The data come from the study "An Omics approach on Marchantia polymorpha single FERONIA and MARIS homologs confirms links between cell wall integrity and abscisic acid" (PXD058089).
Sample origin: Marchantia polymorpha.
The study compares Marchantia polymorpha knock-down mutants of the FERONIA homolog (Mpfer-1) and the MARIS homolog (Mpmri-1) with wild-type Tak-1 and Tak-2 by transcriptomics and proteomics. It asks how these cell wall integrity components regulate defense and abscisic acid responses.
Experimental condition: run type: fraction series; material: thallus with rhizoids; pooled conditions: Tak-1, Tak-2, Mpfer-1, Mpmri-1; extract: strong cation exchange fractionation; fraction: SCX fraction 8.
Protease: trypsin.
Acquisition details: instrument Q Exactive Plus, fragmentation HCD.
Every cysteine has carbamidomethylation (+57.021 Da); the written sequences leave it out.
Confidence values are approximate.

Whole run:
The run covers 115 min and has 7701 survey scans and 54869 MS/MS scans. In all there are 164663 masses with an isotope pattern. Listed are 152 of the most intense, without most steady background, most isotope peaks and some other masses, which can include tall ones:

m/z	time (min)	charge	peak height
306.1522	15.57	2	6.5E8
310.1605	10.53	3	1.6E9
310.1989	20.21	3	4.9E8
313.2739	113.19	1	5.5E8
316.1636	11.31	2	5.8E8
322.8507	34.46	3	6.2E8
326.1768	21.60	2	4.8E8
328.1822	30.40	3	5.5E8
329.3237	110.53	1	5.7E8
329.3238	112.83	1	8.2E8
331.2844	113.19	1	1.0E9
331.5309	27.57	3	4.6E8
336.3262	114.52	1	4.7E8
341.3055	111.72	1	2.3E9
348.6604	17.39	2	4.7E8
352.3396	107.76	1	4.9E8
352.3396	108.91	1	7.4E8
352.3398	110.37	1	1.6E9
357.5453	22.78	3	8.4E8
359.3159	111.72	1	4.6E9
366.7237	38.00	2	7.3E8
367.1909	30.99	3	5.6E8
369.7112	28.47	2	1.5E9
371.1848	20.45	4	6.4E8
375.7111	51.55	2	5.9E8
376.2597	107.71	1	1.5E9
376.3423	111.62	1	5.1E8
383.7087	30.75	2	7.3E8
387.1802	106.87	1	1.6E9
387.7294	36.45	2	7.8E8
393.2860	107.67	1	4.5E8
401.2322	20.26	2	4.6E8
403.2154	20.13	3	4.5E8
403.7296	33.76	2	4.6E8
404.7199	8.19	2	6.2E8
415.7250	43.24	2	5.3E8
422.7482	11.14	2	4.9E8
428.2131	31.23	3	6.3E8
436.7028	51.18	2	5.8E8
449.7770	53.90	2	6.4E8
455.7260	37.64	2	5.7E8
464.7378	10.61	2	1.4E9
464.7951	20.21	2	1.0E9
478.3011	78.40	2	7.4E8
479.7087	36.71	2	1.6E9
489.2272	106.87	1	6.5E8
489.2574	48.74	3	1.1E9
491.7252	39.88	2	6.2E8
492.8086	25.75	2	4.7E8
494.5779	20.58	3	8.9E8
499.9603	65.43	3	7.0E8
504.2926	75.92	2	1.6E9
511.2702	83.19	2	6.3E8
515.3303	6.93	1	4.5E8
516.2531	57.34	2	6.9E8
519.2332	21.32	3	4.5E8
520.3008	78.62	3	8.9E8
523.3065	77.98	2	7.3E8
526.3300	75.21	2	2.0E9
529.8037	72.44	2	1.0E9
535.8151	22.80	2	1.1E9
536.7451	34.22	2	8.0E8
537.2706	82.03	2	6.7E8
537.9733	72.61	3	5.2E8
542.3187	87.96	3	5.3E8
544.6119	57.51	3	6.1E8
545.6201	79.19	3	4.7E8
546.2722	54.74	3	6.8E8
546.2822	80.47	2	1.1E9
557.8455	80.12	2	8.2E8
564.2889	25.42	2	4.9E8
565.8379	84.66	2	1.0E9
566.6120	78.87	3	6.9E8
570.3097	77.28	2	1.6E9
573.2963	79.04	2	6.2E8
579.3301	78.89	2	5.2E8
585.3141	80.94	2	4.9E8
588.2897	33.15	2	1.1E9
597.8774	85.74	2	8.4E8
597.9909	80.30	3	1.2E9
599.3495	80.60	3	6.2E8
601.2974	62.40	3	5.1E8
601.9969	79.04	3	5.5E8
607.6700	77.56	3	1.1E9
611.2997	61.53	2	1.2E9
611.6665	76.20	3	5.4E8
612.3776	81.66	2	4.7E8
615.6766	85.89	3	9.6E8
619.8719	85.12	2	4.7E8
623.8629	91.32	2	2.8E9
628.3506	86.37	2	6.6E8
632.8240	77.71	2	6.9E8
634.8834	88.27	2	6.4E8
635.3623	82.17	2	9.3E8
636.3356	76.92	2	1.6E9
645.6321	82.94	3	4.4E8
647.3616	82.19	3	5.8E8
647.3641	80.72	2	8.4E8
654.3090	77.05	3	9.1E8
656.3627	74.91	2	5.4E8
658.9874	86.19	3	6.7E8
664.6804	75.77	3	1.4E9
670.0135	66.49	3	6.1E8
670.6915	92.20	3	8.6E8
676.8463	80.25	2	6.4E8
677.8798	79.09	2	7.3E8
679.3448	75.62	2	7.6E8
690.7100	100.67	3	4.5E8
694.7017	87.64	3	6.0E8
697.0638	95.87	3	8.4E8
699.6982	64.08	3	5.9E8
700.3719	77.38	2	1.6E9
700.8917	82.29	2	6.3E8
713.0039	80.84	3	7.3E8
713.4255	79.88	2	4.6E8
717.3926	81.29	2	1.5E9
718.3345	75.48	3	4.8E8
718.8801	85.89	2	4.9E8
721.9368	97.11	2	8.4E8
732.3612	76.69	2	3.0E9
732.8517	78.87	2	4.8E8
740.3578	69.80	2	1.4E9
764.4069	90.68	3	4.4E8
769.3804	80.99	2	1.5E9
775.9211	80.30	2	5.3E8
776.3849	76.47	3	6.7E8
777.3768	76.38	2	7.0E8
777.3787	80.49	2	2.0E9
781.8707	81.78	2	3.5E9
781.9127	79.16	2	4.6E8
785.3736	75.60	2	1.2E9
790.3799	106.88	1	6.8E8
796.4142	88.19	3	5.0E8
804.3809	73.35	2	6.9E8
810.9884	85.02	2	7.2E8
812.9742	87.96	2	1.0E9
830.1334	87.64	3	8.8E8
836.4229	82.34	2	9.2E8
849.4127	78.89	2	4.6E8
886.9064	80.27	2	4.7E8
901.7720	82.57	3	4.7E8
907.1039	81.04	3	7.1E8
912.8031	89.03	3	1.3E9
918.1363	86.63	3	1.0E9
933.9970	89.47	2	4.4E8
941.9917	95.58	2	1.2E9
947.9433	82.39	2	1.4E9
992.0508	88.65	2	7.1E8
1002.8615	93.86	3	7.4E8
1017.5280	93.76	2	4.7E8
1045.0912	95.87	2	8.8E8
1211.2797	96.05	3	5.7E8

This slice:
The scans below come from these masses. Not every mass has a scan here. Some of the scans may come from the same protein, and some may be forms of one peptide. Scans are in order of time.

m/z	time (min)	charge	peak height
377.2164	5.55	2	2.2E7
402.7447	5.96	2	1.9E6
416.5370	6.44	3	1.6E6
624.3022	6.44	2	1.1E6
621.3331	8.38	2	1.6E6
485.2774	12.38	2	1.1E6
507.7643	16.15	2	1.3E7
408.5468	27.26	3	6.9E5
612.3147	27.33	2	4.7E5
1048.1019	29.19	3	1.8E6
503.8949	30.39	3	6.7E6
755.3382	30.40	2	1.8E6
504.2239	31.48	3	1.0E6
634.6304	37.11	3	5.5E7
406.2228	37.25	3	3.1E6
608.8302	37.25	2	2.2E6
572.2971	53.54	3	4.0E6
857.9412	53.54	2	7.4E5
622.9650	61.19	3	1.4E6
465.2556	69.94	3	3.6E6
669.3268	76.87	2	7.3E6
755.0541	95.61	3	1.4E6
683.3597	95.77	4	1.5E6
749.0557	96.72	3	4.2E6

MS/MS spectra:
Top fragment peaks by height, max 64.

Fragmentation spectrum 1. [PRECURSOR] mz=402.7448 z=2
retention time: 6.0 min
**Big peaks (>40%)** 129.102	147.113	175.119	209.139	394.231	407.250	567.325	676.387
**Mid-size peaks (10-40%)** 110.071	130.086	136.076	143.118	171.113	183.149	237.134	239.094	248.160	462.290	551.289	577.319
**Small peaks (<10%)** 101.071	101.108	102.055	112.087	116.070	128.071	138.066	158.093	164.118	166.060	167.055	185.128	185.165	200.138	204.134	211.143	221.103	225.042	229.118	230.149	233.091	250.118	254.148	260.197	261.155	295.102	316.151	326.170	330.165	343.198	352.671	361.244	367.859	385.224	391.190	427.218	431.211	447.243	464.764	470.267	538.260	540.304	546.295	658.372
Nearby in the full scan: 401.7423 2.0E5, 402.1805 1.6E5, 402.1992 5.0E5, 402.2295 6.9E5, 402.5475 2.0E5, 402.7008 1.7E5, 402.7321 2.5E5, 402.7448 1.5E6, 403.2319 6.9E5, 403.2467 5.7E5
Possible sequences:
1) KVDTLTK [0.99]
Assignments:
y1 147.11
y2 248.16
y3 361.24
y4 462.29
y5 577.32
y6 676.39
b3 343.20
b6 658.37
y1-H2O 129.10
y1-NH3 130.09
y2-H2O 230.15
b2-NH3 211.14
b3-NH3 326.17
b4-NH3 427.22
b5-NH3 540.30
a1 101.11
prec-NH3++ 394.23
internal VDT 316.15
internal DTL 330.17
internal DTLT 431.21

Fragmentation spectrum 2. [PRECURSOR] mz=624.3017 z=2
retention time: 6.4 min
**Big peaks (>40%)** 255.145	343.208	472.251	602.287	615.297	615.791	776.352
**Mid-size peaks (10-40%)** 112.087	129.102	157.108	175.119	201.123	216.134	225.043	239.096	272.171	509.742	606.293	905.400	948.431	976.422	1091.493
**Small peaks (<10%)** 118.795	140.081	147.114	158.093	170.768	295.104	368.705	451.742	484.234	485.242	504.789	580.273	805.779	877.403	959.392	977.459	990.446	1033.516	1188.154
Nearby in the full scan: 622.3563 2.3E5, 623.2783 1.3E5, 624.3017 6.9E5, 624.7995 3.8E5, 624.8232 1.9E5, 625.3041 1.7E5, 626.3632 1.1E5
Possible sequences:
1) RTTGTGSDEAPR [0.99]
Assignments:
y1 175.12
y2 272.17
y3 343.21
y4 472.25
y10 990.45
y11 1091.49
b8 776.35
b9 905.40
b10 976.42
y1-H2O 157.11
y1-NH3 158.09
y2-NH3 255.15
a9 877.40
a10 948.43
prec-H2O++ 615.30
prec-NH3++ 615.79
imm. R-NH3 112.09

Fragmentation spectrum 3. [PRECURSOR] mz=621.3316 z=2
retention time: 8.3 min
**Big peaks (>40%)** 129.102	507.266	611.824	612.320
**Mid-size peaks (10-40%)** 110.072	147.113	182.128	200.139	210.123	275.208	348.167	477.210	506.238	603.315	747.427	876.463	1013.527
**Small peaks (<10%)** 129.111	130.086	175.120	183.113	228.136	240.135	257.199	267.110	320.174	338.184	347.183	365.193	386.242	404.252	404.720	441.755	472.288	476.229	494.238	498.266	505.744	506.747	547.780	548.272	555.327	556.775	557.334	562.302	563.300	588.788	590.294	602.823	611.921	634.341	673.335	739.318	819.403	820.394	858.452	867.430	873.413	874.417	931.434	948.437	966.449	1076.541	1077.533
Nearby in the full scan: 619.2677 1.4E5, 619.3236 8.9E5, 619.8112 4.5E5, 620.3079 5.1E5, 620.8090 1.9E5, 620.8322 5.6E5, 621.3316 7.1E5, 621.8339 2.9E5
Possible sequences:
1) QVHELTEEKK via the M+1 peak [0.99]
Assignments:
y1 147.11
y2 275.21
y3 404.25
y5 634.34
y6 747.43
y7 876.46
y8 1013.53
y8++ 507.27
b2 228.14
b3 365.19
b4 494.24
b8 966.45
b9++ 547.78
y1-H2O 129.10
y1-NH3 130.09
y2-H2O 257.20
y3-H2O 386.24
y7-H2O 858.45
y8-H2O++ 498.27
b2-H2O 210.12
b3-H2O 347.18
b3-NH3 348.17
b4-H2O 476.23
b4-NH3 477.21
b5-NH3 590.29
b7-H2O 819.40
b7-NH3 820.39
b8-H2O 948.44
b9-H2O 1076.54
b9-NH3 1077.53
a2 200.14
prec-H2O++ 611.82
prec-NH3++ 612.32
internal HE 267.11
imm. H 110.07

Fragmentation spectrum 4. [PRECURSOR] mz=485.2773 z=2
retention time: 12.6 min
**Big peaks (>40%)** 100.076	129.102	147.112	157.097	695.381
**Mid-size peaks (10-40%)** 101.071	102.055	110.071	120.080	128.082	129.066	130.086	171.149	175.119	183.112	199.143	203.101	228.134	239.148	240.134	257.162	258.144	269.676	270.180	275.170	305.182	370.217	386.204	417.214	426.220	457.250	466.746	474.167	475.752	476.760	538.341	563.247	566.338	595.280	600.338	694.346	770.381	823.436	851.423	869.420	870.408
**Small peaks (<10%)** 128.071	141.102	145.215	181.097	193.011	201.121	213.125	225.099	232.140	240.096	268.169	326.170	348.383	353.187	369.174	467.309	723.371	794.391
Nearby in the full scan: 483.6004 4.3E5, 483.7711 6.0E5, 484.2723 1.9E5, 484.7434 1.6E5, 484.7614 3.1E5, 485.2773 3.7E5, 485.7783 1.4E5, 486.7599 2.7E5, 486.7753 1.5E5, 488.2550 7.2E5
Possible sequences:
1) VRNPVEQK [0.95]
Assignments:
y1 147.11
y2 275.17
y5 600.34
b3 370.22
b5 566.34
b6 695.38
b7 823.44
y1-H2O 129.10
y1-NH3 130.09
y2-NH3 258.14
y3-H2O 386.20
b2-NH3 239.15
b3-NH3 353.19
a5 538.34
prec-NH3++ 476.76
internal PVE 326.17
imm. Q 101.07
imm. E 102.06

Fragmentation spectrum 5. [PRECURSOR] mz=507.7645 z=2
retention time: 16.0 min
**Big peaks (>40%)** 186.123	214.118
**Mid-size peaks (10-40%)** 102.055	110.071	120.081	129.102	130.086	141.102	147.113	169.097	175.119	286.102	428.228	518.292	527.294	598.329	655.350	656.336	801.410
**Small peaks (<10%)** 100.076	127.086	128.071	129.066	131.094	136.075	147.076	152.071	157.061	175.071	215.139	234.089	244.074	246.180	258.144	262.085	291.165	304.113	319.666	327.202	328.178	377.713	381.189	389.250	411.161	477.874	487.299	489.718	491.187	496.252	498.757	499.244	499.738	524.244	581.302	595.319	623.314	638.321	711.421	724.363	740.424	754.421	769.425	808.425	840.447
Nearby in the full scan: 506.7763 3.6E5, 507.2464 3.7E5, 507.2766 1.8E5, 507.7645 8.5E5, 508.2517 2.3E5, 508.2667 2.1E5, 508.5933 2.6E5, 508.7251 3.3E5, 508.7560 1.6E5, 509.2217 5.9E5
Possible sequences:
1) SSELGIHGSK [0.99]
Assignments:
y1 147.11
y3 291.17
y4 428.23
y6 598.33
y7 711.42
y8 840.45
b2 175.07
b3 304.11
b7 724.36
y1-H2O 129.10
y1-NH3 130.09
y6-NH3 581.30
b2-H2O 157.06
b3-H2O 286.10
a2 147.08
prec-H2O++ 498.76
prec-NH3++ 499.24
imm. E 102.06
imm. H 110.07

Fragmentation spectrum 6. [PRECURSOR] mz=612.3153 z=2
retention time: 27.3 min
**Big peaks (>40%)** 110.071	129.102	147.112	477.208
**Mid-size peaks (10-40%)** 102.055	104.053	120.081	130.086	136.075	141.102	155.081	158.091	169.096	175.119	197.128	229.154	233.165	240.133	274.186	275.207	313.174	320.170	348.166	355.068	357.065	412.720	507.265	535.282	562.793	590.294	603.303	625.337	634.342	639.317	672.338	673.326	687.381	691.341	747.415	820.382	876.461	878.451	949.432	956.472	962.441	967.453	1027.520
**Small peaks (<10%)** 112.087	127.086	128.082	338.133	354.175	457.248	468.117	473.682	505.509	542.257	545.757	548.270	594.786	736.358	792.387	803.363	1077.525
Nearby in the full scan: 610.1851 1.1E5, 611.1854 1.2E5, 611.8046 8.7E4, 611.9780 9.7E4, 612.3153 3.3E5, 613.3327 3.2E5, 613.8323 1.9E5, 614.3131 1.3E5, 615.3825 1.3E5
Possible sequences:
1) (-17.03)-QVHELTEEKK [0.99]
Assignments:
y1 147.11
y2 275.21
y5 634.34
y6 747.42
y7 876.46
y8++ 507.27
b3 348.17
b4 477.21
b5 590.29
b6 691.34
b7 820.38
b8 949.43
b9 1077.53
y1-H2O 129.10
y1-NH3 130.09
b6-H2O 673.33
b7-NH3 803.36
a3 320.17
a7 792.39
prec-H2O++ 603.30
imm. E 102.06
imm. H 110.07

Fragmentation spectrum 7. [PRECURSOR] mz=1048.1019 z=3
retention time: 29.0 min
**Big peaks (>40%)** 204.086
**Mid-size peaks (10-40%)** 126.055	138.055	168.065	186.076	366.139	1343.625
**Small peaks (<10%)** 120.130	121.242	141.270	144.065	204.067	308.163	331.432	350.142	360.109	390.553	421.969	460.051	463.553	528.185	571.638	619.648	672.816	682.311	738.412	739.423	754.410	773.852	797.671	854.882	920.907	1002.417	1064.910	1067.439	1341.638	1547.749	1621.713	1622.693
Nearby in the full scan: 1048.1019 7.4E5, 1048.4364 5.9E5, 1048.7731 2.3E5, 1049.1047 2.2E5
Possible sequences: unidentified

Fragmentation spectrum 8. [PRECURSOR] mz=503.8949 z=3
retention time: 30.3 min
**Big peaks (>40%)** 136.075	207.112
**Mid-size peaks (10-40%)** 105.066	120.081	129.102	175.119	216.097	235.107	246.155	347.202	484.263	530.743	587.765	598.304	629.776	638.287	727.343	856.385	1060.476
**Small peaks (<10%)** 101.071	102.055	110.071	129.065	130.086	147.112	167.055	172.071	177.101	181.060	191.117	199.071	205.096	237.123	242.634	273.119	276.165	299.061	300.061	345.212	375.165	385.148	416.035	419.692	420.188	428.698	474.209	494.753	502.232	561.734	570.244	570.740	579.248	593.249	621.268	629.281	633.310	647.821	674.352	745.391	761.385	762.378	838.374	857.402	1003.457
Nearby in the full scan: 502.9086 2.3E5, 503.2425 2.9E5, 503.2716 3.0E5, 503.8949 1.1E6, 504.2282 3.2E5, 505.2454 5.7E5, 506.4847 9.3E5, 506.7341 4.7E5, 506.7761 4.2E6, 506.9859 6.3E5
Possible sequences:
1) AYTNGFEENHTAR [0.99]
Assignments:
y1 175.12
y2 246.16
y3 347.20
y4 484.26
y4++ 242.63
y5 598.30
y6 727.34
y7 856.39
y7++ 428.70
y8 1003.46
y8++ 502.23
y9 1060.48
y9++ 530.74
y10++ 587.77
y11++ 638.29
b2 235.11
y7-H2O 838.37
y7-H2O++ 419.69
y7-NH3++ 420.19
y10-NH3++ 579.25
y11-H2O++ 629.28
y11-NH3++ 629.78
a2 207.11
internal NG 172.07
internal GF-CO 177.10
internal GF 205.10
internal TN 216.10
internal TNG 273.12
imm. E 102.06
imm. H 110.07
imm. F 120.08
imm. Y 136.08

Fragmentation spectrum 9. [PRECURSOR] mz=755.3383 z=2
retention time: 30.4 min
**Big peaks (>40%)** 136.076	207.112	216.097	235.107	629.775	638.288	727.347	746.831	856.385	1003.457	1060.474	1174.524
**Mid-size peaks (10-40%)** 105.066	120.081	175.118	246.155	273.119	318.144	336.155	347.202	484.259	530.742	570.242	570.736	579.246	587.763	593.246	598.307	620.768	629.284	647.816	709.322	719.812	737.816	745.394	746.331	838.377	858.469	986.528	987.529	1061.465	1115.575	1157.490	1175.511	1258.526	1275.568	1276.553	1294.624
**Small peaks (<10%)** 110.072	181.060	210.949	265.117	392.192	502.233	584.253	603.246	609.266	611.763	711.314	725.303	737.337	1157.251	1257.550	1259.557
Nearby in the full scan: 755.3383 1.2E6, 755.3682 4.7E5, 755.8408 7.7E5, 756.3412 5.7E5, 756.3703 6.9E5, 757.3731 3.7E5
Same neutral mass as scan 8, in a different charge state and at about the same time. Recurring here: that scan's y6, y7, y8, y8++, y9, y9++, y10++ and y11++.
Possible sequences:
1) AYTNGFEENHTAR [0.99]
Assignments:
y1 175.12
y2 246.16
y3 347.20
y4 484.26
y5 598.31
y6 727.35
y7 856.39
y8 1003.46
y8++ 502.23
y9 1060.47
y9++ 530.74
y10 1174.52
y10++ 587.76
y11 1275.57
y11++ 638.29
y12++ 719.81
b2 235.11
b3 336.16
y7-H2O 838.38
y10-NH3 1157.49
y10-NH3++ 579.25
y11-H2O 1257.55
y11-NH3 1258.53
y11-H2O++ 629.28
y11-NH3++ 629.78
y12-NH3++ 711.31
b3-H2O 318.14
a2 207.11
prec-H2O++ 746.33
prec-NH3++ 746.83
internal TN 216.10
internal YT 265.12
internal TNG 273.12
imm. H 110.07
imm. F 120.08
imm. Y 136.08

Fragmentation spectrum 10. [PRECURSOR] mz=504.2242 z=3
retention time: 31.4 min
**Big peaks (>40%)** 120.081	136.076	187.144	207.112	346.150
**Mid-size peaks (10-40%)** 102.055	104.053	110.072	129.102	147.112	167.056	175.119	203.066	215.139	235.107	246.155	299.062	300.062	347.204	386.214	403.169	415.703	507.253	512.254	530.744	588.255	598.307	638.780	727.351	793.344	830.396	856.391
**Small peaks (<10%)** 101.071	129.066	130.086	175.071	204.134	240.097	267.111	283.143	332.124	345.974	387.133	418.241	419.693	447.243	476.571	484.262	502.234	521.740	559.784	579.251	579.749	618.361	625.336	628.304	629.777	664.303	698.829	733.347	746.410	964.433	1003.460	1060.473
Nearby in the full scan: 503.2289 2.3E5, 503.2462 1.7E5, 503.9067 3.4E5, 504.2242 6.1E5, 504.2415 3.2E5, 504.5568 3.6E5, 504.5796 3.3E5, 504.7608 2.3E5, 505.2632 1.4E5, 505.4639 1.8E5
Compared with scan 8, this peptide measures about 0.99 Da heavier. The peaks in common include scan 8's y4, y5, y6, y7, y8, y8++, y9 and y9++. Shifted by that mass, divided by the ion's charge: scan 8's y10++ to 588.26, y11++ to 638.78.
Possible sequences:
1) AYTN(+0.98)GFEENHTAR [0.90]
Assignments:
y1 175.12
y2 246.16
y3 347.20
y4 484.26
y5 598.31
y6 727.35
y7 856.39
y8 1003.46
y8++ 502.23
y9 1060.47
y9++ 530.74
y10++ 588.26
y11++ 638.78
b2 235.11
y7-H2O++ 419.69
y9-H2O++ 521.74
y10-H2O++ 579.25
y10-NH3++ 579.75
y11-H2O++ 629.78
a2 207.11
imm. E 102.06
imm. H 110.07
imm. F 120.08
imm. Y 136.08

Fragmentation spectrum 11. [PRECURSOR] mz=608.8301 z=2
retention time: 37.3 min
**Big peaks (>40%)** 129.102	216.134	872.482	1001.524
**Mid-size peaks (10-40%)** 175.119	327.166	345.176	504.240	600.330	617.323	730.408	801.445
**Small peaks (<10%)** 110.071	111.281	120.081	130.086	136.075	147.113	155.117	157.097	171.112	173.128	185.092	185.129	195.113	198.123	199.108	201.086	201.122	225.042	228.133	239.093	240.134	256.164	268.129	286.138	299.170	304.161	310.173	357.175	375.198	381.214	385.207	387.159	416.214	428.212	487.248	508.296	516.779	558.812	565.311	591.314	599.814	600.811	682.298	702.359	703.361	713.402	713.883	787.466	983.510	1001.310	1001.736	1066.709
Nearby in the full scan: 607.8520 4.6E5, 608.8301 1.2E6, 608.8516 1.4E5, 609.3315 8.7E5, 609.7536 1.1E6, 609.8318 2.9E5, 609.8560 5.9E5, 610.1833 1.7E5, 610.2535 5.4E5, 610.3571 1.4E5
Possible sequences:
1) SKEAALLEAER [0.99]
Assignments:
y1 175.12
y2 304.16
y3 375.20
y4 504.24
y5 617.32
y6 730.41
y7 801.45
y8 872.48
y9 1001.52
y10++ 565.31
b2 216.13
b3 345.18
b4 416.21
b5 487.25
b6 600.33
y9-H2O 983.51
b2-H2O 198.12
b2-NH3 199.11
b3-H2O 327.17
internal AL 185.13
internal EA 201.09
internal AAL 256.16
internal EAAL 385.21

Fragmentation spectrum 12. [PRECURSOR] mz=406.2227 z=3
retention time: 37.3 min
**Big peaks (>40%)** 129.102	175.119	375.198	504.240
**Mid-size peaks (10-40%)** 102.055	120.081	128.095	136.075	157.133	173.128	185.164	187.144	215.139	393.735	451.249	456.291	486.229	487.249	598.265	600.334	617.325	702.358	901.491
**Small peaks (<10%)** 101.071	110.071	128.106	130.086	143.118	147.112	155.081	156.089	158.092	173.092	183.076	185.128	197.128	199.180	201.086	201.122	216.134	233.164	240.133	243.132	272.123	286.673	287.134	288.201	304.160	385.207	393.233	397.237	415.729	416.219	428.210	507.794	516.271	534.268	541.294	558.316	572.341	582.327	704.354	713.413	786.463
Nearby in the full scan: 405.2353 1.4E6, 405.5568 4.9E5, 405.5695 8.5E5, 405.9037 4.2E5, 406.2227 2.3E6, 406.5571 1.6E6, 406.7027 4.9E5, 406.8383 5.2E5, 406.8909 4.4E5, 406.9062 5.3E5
Same neutral mass as scan 11, in a different charge state and at about the same time. The peaks in common include that scan's b2, b5, b6, y1, y2, y3, y4 and y5.
Possible sequences:
1) SKEAALLEAER [0.98]
Assignments:
y1 175.12
y2 304.16
y3 375.20
y4 504.24
y5 617.33
b2 216.13
b3++ 173.09
b5 487.25
b6 600.33
b7 713.41
y1-NH3 158.09
y2-NH3 287.13
y4-H2O 486.23
b6-H2O 582.33
a6 572.34
internal AL-CO 157.13
internal EA-H2O 183.08
internal AL 185.13
internal EA 201.09
internal LE-CO 215.14
internal LE 243.13
internal EAA 272.12
internal EAAL 385.21
imm. E 102.06

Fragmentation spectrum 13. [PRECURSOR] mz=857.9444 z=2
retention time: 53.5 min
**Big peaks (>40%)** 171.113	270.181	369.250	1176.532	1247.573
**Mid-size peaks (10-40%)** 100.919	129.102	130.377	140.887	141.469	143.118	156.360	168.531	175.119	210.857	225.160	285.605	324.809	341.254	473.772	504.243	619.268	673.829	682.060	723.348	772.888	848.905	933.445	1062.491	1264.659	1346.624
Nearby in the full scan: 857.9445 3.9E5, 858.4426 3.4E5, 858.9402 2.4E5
Possible sequences:
1) VAVVVANEWKDQNDK [0.99]
Assignments:
y4 504.24
y5 619.27
y7 933.45
y8 1062.49
y9 1176.53
y10 1247.57
y11 1346.62
y11++ 673.83
y12++ 723.35
y13++ 772.89
b2 171.11
b3 270.18
b4 369.25
y1-H2O 129.10
a2 143.12
a4 341.25

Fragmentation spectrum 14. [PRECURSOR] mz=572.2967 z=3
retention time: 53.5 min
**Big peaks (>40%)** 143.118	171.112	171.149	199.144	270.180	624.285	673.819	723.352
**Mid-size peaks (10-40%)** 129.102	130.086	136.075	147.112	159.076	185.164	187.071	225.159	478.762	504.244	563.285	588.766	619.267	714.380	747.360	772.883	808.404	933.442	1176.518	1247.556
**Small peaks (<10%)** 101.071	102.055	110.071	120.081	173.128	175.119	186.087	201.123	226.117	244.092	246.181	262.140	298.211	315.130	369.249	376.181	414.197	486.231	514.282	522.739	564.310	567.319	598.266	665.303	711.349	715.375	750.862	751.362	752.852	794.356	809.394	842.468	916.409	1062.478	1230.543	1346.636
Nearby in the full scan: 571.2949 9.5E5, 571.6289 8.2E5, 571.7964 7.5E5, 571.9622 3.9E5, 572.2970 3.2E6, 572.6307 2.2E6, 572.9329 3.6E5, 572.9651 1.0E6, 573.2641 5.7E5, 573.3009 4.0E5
The same neutral mass as scan 13, in a different charge state and at about the same time. Recurring here: that scan's y7, y8, y9, y10, y11, y11++, y12++ and y13++.
Possible sequences:
1) VAVVVANEWKDQNDK [0.99]
Assignments:
y1 147.11
y2 262.14
y3 376.18
y4 504.24
y5 619.27
y6 747.36
y7 933.44
y8 1062.48
y9 1176.52
y9++ 588.77
y10 1247.56
y10++ 624.29
y11 1346.64
y11++ 673.82
y12++ 723.35
y13++ 772.88
y14++ 808.40
b2 171.11
b3 270.18
b4 369.25
y1-H2O 129.10
y1-NH3 130.09
y4-H2O 486.23
y7-NH3 916.41
y8-H2O++ 522.74
y10-NH3 1230.54
y11-NH3++ 665.30
a2 143.12
internal VV-CO 171.15
internal AN 186.09
internal VV 199.14
internal NE 244.09
internal VVV 298.21
internal ANE 315.13
internal VANE 414.20
imm. Q 101.07
imm. E 102.06

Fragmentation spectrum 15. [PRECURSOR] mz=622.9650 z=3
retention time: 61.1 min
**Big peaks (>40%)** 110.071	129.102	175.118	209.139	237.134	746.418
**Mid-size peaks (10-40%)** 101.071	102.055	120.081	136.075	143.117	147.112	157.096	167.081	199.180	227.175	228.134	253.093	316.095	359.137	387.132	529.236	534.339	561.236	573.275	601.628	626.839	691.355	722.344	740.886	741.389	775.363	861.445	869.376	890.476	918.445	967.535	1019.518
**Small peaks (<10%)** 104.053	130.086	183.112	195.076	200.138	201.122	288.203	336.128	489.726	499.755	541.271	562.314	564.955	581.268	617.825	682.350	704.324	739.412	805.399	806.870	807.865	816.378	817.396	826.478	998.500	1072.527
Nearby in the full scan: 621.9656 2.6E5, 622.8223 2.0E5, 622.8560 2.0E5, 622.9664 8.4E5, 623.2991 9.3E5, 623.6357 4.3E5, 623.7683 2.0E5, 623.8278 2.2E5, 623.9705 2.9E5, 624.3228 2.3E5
Possible sequences:
1) HVQELDM(+15.99)HDPDFVLR [0.99]
Assignments:
y1 175.12
y2 288.20
y4 534.34
y6 746.42
y7 861.45
y8 998.50
y8++ 499.76
y9++ 573.28
b2 237.13
b6 722.34
b7 869.38
b9++ 561.24
y9-CH4SO++ 541.27
y13-H2O++ 806.87
a2 209.14
prec-CH4SO+++ 601.63
internal VQ-CO 200.14
internal VQ 228.13
internal HD 253.09
imm. Q 101.07
imm. E 102.06
imm. M 104.05
imm. H 110.07
imm. F 120.08

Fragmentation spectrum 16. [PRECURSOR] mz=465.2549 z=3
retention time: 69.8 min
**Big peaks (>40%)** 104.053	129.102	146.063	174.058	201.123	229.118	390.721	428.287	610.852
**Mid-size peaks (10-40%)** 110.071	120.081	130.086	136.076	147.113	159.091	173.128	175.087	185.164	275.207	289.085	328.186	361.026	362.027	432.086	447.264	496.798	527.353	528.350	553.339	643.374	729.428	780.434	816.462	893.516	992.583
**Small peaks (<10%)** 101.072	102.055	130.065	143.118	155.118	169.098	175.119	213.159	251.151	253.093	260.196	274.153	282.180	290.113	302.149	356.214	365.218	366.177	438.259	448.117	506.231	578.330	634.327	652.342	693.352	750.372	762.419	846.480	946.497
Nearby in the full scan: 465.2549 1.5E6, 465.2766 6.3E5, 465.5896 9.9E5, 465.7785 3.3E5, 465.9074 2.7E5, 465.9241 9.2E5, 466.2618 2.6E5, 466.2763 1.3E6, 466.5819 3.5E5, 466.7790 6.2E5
Possible sequences:
1) (+42.01)-MDIVIHDGPVKK [0.99]
Assignments:
y1 147.11
y2 275.21
y5 528.35
y6 643.37
y7 780.43
y7++ 390.72
y8 893.52
y8++ 447.26
y9 992.58
y9++ 496.80
y10++ 553.34
y11++ 610.85
b1 174.06
b2 289.09
y1-H2O 129.10
y1-NH3 130.09
y7-H2O 762.42
y8-H2O++ 438.26
a1 146.06
internal IV-CO 185.16
internal DI-CO 201.12
internal IV 213.16
internal DI 229.12
internal IH 251.15
internal HD 253.09
internal DIV 328.19
internal IHD 366.18
imm. M 104.05
imm. H 110.07

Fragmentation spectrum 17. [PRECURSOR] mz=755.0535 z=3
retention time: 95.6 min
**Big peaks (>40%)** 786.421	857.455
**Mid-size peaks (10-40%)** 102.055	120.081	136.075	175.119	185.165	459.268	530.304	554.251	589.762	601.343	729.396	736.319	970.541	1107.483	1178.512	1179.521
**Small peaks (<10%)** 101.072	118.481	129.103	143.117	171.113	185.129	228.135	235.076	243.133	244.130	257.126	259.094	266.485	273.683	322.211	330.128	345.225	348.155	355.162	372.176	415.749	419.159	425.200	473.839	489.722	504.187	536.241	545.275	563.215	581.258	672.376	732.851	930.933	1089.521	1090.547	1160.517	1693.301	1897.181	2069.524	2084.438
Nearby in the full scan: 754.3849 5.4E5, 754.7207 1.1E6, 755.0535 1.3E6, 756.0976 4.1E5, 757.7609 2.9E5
Possible sequences:
1) M(+15.99)STTVAELEEALLAGGAAANAVR via the M+2 peak [0.99]
Assignments:
y1 175.12
y3 345.23
y4 459.27
y5 530.30
y6 601.34
y7 672.38
y8 729.40
y9 786.42
y10 857.46
y11 970.54
b2 235.08
b5 536.24
b7 736.32
b10 1107.48
b11 1178.51
b4-H2O 419.16
b11-H2O 1160.52
internal VA-CO 143.12
internal VA 171.11
internal AL 185.13
internal EL 243.13
internal AAN 257.13
internal EE 259.09
internal EEA 330.13
internal ELE 372.18
imm. E 102.06
b11 M+1 1179.52

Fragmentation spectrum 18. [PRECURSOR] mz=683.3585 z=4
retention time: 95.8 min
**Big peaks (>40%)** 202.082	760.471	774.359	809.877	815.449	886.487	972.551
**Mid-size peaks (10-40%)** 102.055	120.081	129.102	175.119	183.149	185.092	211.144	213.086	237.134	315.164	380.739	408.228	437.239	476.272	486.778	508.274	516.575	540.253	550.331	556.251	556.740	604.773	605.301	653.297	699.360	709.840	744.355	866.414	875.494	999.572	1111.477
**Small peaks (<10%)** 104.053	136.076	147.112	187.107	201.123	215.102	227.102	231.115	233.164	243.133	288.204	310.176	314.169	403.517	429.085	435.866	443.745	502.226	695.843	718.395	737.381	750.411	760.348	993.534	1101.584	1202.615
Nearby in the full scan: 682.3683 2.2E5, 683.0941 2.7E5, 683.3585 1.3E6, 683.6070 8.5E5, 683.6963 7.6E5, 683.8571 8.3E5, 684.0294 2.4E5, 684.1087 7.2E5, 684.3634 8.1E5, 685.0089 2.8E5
Possible sequences:
1) VHAAQKDDDMPPIEAILAPLESEIK [0.99]
Assignments:
y1 147.11
y4 476.27
y6 718.40
y7 815.45
y7++ 408.23
y8 886.49
y8++ 443.75
y9 999.57
b2 237.13
b10 1111.48
b10++ 556.25
b11++ 604.77
b11+++ 403.52
b12++ 653.30
b12+++ 435.87
b13++ 709.84
b14++ 774.36
b14+++ 516.58
b15++ 809.88
b15+++ 540.25
b16++ 866.41
y1-H2O 129.10
internal PI-CO 183.15
internal PI 211.14
internal IE 243.13
internal IEA 314.17
internal PPIE 437.24
internal PPIEA 508.27
imm. E 102.06
imm. M 104.05

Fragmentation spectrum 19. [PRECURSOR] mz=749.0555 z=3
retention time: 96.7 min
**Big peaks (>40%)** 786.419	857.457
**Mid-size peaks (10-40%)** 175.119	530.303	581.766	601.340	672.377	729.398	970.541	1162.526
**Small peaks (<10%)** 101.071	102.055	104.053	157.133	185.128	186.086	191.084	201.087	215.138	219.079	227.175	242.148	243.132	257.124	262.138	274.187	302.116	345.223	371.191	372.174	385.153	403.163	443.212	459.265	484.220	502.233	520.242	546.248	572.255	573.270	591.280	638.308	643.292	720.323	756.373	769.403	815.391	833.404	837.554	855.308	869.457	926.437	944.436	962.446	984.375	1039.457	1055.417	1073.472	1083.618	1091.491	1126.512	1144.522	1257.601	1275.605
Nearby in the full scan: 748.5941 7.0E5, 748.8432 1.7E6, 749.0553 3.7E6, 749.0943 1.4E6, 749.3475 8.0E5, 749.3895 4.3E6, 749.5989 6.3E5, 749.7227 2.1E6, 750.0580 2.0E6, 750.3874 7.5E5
Possible sequences:
1) MSTTVAELEEALLAGGAAANAVR [0.99]
Assignments:
y1 175.12
y2 274.19
y3 345.22
y4 459.27
y5 530.30
y6 601.34
y7 672.38
y8 729.40
y9 786.42
y10 857.46
y11 970.54
y12 1083.62
b2 219.08
b5 520.24
b6 591.28
b7 720.32
b8 833.40
b9 962.45
b10 1091.49
b11 1162.53
b12 1275.61
b3-H2O 302.12
b4-H2O 403.16
b5-H2O 502.23
b6-H2O 573.27
b8-H2O 815.39
b9-H2O 944.44
b10-H2O 1073.47
b11-H2O 1144.52
b12-H2O 1257.60
a2 191.08
internal AL-CO 157.13
internal AL 185.13
internal AN 186.09
internal AE 201.09
internal EL-CO 215.14
internal LL 227.18
internal LAG 242.15
internal EL 243.13
internal AAN 257.12
internal ELE 372.17
internal AELE 443.21
imm. E 102.06
imm. M 104.05

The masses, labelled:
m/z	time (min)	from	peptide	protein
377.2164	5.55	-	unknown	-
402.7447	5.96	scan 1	KVDTLTK	Uncharacterized protein (A0A176W2L7)
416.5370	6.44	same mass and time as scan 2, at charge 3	RTTGTGSDEAPR	Uncharacterized protein (A0A176W2L7)
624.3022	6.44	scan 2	RTTGTGSDEAPR	Uncharacterized protein (A0A176W2L7)
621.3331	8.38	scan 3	QVHELTEEKK via the M+1 peak	Uncharacterized protein (A0A176W2L7)
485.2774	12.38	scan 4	VRNPVEQK	RRM domain-containing protein (A0A176WAU0)
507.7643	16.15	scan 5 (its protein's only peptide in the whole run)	SSELGIHGSK	PH domain-containing protein (A0A176VZ43) (rests on one peptide)
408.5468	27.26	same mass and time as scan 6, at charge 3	(-17.03)-QVHELTEEKK	Uncharacterized protein (A0A176W2L7)
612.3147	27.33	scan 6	(-17.03)-QVHELTEEKK	Uncharacterized protein (A0A176W2L7)
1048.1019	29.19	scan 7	unknown	-
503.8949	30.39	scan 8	AYTNGFEENHTAR	Uncharacterized protein (A0A176W2L7)
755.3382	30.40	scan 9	AYTNGFEENHTAR	Uncharacterized protein (A0A176W2L7)
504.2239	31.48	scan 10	AYTN(+0.98)GFEENHTAR	Uncharacterized protein (A0A176W2L7)
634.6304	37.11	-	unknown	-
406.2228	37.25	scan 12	SKEAALLEAER	Uncharacterized protein (A0A176W2L7)
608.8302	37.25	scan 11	SKEAALLEAER	Uncharacterized protein (A0A176W2L7)
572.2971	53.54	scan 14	VAVVVANEWKDQNDK	Uncharacterized protein (A0A176W2L7)
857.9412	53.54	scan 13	VAVVVANEWKDQNDK	Uncharacterized protein (A0A176W2L7)
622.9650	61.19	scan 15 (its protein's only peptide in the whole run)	HVQELDM(+15.99)HDPDFVLR	C2H2-type domain-containing protein (A0A176W225) (rests on one peptide)
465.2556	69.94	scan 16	(+42.01)-MDIVIHDGPVKK	RRM domain-containing protein (A0A176WAU0)
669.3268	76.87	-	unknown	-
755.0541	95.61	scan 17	M(+15.99)STTVAELEEALLAGGAAANAVR via the M+2 peak	Uncharacterized protein (A0A176W2L7)
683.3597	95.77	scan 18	VHAAQKDDDMPPIEAILAPLESEIK	Uncharacterized protein (A0A176W2L7)
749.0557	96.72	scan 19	MSTTVAELEEALLAGGAAANAVR	Uncharacterized protein (A0A176W2L7)

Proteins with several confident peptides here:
- Scans 1, 2, 3, 6, 8, 9, 10, 11, 12, 13, 14, 17, 18 and 19: 8 peptides of Uncharacterized protein (AXG93_59s1240, A0A176W2L7). These scans cover residues 163-187, 209-219, 269-291, 296-305, 321-335, 398-409, 485-497 and 568-574 of its 652 residues.
- Scans 4 and 16: 2 peptides of RRM domain-containing protein (AXG93_2789s1060, A0A176WAU0). These scans cover residues 1-12 and 139-146 of its 192 residues.